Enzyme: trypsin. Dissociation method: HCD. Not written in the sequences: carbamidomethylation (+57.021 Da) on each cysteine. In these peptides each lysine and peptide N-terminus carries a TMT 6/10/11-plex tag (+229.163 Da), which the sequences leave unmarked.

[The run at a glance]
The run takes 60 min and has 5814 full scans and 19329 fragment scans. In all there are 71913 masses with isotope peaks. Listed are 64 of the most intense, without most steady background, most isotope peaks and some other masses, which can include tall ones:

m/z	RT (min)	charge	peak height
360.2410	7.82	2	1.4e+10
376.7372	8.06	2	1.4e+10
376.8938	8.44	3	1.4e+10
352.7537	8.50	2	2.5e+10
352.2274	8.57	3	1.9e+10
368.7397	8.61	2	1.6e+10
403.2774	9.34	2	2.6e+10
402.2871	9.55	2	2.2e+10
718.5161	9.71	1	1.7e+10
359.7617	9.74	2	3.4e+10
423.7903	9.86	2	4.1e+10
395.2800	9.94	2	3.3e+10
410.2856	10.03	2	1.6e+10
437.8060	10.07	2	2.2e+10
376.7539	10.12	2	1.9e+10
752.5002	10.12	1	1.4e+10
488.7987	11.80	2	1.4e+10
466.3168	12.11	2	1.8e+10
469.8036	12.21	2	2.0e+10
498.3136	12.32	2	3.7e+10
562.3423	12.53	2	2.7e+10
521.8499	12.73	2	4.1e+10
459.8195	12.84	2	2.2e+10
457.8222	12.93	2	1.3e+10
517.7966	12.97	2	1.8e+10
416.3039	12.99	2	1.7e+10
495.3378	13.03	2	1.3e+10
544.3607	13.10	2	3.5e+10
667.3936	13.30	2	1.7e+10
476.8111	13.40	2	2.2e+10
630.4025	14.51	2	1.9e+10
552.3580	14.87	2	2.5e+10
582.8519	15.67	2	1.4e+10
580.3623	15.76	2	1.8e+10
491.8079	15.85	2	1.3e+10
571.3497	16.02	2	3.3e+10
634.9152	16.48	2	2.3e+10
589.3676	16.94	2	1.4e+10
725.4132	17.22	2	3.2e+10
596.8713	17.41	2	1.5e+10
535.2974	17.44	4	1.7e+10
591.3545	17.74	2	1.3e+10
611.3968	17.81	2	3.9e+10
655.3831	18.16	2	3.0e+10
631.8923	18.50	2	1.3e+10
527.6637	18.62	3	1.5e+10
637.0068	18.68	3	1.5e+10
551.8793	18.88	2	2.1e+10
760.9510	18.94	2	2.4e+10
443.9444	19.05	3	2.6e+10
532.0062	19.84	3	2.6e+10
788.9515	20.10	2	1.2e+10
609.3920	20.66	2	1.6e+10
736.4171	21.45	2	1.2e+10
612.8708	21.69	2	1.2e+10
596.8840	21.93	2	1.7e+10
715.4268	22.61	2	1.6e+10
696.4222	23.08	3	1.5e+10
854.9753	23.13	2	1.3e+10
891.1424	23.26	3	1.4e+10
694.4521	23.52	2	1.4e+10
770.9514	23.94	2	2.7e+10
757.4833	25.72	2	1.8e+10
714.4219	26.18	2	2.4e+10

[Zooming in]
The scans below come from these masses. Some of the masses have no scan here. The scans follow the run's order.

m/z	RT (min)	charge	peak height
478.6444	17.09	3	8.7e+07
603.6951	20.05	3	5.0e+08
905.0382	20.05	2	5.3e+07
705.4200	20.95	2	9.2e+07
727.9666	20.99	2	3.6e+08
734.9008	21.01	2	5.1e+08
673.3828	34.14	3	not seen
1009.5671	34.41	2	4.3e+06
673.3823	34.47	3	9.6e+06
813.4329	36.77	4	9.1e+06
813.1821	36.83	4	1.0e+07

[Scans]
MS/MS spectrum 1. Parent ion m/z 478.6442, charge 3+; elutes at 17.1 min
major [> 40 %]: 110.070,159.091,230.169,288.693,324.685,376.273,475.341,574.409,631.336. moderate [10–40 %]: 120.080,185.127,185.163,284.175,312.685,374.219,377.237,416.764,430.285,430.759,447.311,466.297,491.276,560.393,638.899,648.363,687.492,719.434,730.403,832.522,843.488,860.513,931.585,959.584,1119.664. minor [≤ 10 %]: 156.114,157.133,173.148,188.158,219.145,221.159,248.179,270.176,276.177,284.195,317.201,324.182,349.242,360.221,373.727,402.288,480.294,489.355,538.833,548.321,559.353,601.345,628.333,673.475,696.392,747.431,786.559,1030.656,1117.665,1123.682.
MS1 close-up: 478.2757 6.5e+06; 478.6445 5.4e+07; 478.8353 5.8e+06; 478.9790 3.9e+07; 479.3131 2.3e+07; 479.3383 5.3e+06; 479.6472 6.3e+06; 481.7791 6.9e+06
Explained peaks:
m/z 376.273: y1
m/z 475.341: y2
m/z 574.409: y3
m/z 687.492: y4
m/z 786.559: y5
m/z 377.237: b1
m/z 648.363: b3
m/z 324.685: b3++
m/z 747.431: b4
m/z 374.219: b4++
m/z 860.513: b5
m/z 430.759: b5++
m/z 959.584: b6
m/z 480.294: b6++
m/z 631.336: b3-NH3
m/z 730.403: b4-NH3
m/z 843.488: b5-NH3
m/z 349.242: a1
m/z 719.434: a4
m/z 832.522: a5
m/z 931.585: a6
m/z 120.080: immonium F
m/z 230.169: tag ion
Proposed peptides:
- FRDVIVVK (99%)

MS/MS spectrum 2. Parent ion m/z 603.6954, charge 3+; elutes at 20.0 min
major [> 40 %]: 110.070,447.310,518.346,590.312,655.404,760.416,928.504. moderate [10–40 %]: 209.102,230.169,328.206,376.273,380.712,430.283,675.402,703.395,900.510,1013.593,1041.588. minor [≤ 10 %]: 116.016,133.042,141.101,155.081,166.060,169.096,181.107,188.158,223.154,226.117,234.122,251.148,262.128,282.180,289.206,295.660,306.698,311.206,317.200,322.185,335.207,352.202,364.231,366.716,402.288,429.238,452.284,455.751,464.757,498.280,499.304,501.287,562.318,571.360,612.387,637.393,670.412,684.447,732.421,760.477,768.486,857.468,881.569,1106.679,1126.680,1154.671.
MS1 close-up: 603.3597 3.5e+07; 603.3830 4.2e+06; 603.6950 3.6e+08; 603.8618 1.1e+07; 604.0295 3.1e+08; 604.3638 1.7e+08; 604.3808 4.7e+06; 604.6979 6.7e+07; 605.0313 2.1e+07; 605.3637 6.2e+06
Explained peaks:
m/z 376.273: y1
m/z 447.310: y2
m/z 518.346: y3
m/z 655.404: y4
m/z 328.206: y4++
m/z 768.486: y5
m/z 881.569: y6
m/z 1106.679: y9
m/z 317.200: b1
m/z 430.283: b2
m/z 590.312: b3
m/z 703.395: b4
m/z 760.416: b5
m/z 857.468: b6
m/z 928.504: b7
m/z 1041.588: b8
m/z 1154.671: b9
m/z 637.393: y4-H2O
m/z 289.206: a1
m/z 402.288: a2
m/z 562.318: a3
m/z 675.402: a4
m/z 732.421: a5
m/z 900.510: a7
m/z 1013.593: a8
m/z 1126.680: a9
m/z 141.101: internal PA-CO
m/z 155.081: internal GP
m/z 169.096: internal PA
m/z 181.107: internal HA-CO
m/z 209.102: internal HA
m/z 223.154: internal IH-CO
m/z 226.117: internal GPA
m/z 251.148: internal IH
m/z 282.180: internal PAL
m/z 322.185: internal IHA
m/z 364.231: internal LIH
m/z 110.070: immonium H
m/z 133.042: immonium C(cam)
m/z 230.169: tag ion
Proposed peptides:
- SLCLGPALIHAAK (99%)

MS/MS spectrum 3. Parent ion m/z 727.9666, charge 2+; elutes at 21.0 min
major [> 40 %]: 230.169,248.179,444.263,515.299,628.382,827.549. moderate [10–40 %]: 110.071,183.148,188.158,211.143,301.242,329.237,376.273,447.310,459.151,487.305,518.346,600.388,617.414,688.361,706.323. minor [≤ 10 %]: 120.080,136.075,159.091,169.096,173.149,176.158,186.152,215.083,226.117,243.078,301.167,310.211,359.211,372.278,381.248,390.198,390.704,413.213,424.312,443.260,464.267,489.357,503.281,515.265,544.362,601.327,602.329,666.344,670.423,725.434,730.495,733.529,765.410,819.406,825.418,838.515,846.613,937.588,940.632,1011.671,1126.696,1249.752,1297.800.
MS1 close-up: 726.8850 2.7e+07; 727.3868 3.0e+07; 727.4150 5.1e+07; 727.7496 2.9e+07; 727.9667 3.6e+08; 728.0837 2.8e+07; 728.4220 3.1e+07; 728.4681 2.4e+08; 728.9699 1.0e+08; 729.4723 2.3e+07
Explained peaks:
m/z 376.273: y1
m/z 447.310: y2
m/z 518.346: y3
m/z 617.414: y4
m/z 730.495: y5
m/z 827.549: y6
m/z 940.632: y7
m/z 1011.671: y8
m/z 1126.696: y9
m/z 329.237: b1
m/z 444.263: b2
m/z 515.299: b3
m/z 628.382: b4
m/z 725.434: b5
m/z 838.515: b6
m/z 937.588: b7
m/z 600.388: y4-NH3
m/z 301.242: a1
m/z 487.305: a3
m/z 183.148: internal IP-CO
m/z 211.143: internal IP
m/z 310.211: internal PIV
m/z 381.248: internal PIVA
m/z 230.169: tag ion
Proposed peptides:
- VDAIPIVAAK (99%)

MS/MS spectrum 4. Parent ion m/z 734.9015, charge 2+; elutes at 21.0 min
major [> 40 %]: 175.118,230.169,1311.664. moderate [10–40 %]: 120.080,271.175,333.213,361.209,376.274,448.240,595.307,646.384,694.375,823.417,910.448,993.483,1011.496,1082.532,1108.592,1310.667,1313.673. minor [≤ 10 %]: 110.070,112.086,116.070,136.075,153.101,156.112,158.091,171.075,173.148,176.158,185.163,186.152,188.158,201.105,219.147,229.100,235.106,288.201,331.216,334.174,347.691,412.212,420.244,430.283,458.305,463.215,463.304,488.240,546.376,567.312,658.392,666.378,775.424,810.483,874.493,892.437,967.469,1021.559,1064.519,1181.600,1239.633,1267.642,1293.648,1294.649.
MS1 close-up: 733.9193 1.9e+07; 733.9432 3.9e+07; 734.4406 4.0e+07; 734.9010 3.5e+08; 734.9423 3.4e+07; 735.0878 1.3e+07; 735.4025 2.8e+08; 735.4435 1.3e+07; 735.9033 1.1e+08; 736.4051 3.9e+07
Explained peaks:
m/z 175.118: y1
m/z 288.201: y2
m/z 458.305: y4
m/z 646.384: y6
m/z 775.424: y7
m/z 874.493: y8
m/z 1021.559: y9
m/z 1108.592: y10
m/z 361.209: b1
m/z 448.240: b2
m/z 595.307: b3
m/z 694.375: b4
m/z 823.417: b5
m/z 910.448: b6
m/z 1011.496: b7
m/z 1082.532: b8
m/z 1181.600: b9
m/z 158.091: y1-NH3
m/z 271.175: y2-NH3
m/z 892.437: b6-H2O
m/z 993.483: b7-H2O
m/z 1064.519: b8-H2O
m/z 333.213: a1
m/z 420.244: a2
m/z 567.312: a3
m/z 666.378: a4
m/z 235.106: internal SF
m/z 334.174: internal SFV
m/z 463.215: internal SFVE
m/z 112.086: immonium R-NH3
m/z 120.080: immonium F
m/z 230.169: tag ion
Proposed peptides:
- MSFVESTAVLR (99%)

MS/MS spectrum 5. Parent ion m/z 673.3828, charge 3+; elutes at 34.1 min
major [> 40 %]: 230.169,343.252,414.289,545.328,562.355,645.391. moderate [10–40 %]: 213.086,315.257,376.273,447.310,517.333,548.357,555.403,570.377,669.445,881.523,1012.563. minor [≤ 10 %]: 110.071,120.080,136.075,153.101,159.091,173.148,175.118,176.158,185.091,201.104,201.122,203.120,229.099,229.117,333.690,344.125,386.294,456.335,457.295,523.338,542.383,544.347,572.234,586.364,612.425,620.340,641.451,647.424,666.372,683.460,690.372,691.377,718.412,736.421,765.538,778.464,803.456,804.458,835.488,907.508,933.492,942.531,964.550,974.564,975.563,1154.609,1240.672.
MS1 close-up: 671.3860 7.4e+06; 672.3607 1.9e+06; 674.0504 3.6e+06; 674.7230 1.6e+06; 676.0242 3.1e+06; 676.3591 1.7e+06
Explained peaks:
m/z 376.273: y1
m/z 447.310: y2
m/z 548.357: y3
m/z 647.424: y4
m/z 778.464: y5
m/z 907.508: y6
m/z 343.252: b1
m/z 457.295: b2
m/z 570.377: b3
m/z 669.445: b4
m/z 881.523: b6
m/z 1012.563: b7
m/z 1240.672: b9
m/z 315.257: a1
m/z 542.383: a3
m/z 641.451: a4
m/z 344.125: internal PDM
m/z 572.234: internal PDMVE
m/z 230.169: tag ion
Proposed peptides:
- INIVPDMVEMVTAK (99%)

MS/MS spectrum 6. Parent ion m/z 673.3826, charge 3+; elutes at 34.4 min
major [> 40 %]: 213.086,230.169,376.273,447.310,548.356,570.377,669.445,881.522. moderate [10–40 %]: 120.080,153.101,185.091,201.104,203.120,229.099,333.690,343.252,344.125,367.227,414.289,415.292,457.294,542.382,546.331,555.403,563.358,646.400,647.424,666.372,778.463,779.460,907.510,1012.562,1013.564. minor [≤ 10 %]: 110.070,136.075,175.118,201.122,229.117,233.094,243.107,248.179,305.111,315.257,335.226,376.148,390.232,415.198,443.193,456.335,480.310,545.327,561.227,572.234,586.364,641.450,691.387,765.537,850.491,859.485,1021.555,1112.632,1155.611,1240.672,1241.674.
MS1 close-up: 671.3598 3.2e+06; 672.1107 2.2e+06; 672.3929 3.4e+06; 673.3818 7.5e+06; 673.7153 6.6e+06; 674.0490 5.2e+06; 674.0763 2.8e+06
The same precursor as scan 5 and at about the same time. Shared peaks include scan 5's b7, b9, y1, y2, y3, y4, y5 and y6.
Explained peaks:
m/z 376.273: y1
m/z 447.310: y2
m/z 548.356: y3
m/z 647.424: y4
m/z 778.463: y5
m/z 907.510: y6
m/z 343.252: b1
m/z 457.294: b2
m/z 570.377: b3
m/z 669.445: b4
m/z 881.522: b6
m/z 1012.562: b7
m/z 1240.672: b9
m/z 315.257: a1
m/z 542.382: a3
m/z 641.450: a4
m/z 185.091: internal PD-CO
m/z 201.122: internal VT
m/z 213.086: internal PD
m/z 229.117: internal VE
m/z 344.125: internal PDM
m/z 443.193: internal VPDM
m/z 572.234: internal PDMVE
m/z 230.169: tag ion
m/z 1013.564: b7 isotope
Proposed peptides:
- INIVPDMVEMVTAK (99%)

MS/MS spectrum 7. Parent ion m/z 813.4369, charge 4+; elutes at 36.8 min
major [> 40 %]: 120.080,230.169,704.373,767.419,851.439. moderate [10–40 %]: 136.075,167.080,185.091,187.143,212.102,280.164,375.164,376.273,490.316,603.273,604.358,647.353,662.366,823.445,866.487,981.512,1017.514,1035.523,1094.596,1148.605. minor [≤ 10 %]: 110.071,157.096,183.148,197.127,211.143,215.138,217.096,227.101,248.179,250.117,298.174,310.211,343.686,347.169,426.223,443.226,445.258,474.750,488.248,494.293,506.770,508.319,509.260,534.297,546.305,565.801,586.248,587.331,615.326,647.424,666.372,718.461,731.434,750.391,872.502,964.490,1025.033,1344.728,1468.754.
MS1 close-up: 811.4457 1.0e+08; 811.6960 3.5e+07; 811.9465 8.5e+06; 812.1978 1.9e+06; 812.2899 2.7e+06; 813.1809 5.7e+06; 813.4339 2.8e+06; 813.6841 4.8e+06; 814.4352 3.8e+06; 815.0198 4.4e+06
Explained peaks:
m/z 376.273: y1
m/z 490.316: y2
m/z 604.358: y3
m/z 767.419: y4
m/z 866.487: y5
m/z 981.512: y6
m/z 1094.596: y7
m/z 1468.754: y10
m/z 445.258: b2
m/z 546.305: b3
m/z 647.353: b4
m/z 704.373: b5
m/z 851.439: b6
m/z 1035.523: b8
m/z 1148.605: b9
m/z 587.331: y3-NH3
m/z 750.391: y4-NH3
m/z 964.490: y6-NH3
m/z 1017.514: b8-H2O
m/z 1344.728: b11-H2O
m/z 823.445: a6
m/z 157.096: internal PS-CO
m/z 167.080: internal PS-H2O
m/z 185.091: internal PS
m/z 187.143: internal IT-CO
m/z 197.127: internal IT-H2O
m/z 212.102: internal PN
m/z 215.138: internal IT
m/z 280.164: internal PSL-H2O
m/z 298.174: internal PSL
m/z 375.164: internal PNY
m/z 488.248: internal PNYL
m/z 603.273: internal PNYLD
m/z 120.080: immonium F
m/z 136.075: immonium Y
m/z 230.169: tag ion
Proposed peptides:
- SQTTGFPSLITIFSAPNYLDVYNNK at M+2 (90%)

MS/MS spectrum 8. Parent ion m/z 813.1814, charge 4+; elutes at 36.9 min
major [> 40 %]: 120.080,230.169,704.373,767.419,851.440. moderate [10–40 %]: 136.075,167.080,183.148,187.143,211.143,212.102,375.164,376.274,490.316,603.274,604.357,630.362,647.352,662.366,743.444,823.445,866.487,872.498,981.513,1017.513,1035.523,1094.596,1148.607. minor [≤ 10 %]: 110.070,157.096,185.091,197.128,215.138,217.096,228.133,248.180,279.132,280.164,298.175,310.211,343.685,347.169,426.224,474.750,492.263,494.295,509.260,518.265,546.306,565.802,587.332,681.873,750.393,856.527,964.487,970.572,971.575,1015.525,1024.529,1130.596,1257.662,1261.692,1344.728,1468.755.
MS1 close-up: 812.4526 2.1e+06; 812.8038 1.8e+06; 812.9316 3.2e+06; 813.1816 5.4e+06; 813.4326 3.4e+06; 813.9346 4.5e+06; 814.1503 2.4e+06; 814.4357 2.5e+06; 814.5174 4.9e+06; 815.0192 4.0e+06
Explained peaks:
m/z 376.274: y1
m/z 490.316: y2
m/z 604.357: y3
m/z 767.419: y4
m/z 866.487: y5
m/z 981.513: y6
m/z 1094.596: y7
m/z 1257.662: y8
m/z 1468.755: y10
m/z 546.306: b3
m/z 647.352: b4
m/z 704.373: b5
m/z 851.440: b6
m/z 1035.523: b8
m/z 1148.607: b9
m/z 1261.692: b10
m/z 587.332: y3-NH3
m/z 750.393: y4-NH3
m/z 964.487: y6-NH3
m/z 1017.513: b8-H2O
m/z 1130.596: b9-H2O
m/z 1344.728: b11-H2O
m/z 823.445: a6
m/z 157.096: internal PS-CO
m/z 167.080: internal PS-H2O
m/z 185.091: internal PS
m/z 187.143: internal IT-CO
m/z 197.128: internal IT-H2O
m/z 212.102: internal PN
m/z 215.138: internal IT
m/z 280.164: internal PSL-H2O
m/z 298.175: internal PSL
m/z 375.164: internal PNY
m/z 603.274: internal PNYLD
m/z 120.080: immonium F
m/z 136.075: immonium Y
m/z 230.169: tag ion
Proposed peptides:
- SQTTGFPSLITIFSAPNYLDVYNNK at M+1 (99%)

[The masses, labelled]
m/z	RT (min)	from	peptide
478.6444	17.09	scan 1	FRDVIVVK
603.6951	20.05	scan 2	SLCLGPALIHAAK
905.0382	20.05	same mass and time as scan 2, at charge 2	SLCLGPALIHAAK
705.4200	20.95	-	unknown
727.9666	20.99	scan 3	VDAIPIVAAK
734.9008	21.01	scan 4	MSFVESTAVLR
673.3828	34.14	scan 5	INIVPDMVEMVTAK
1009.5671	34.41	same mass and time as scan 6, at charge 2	INIVPDMVEMVTAK
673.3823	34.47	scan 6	INIVPDMVEMVTAK
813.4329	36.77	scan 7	SQTTGFPSLITIFSAPNYLDVYNNK at M+2
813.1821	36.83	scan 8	SQTTGFPSLITIFSAPNYLDVYNNK at M+1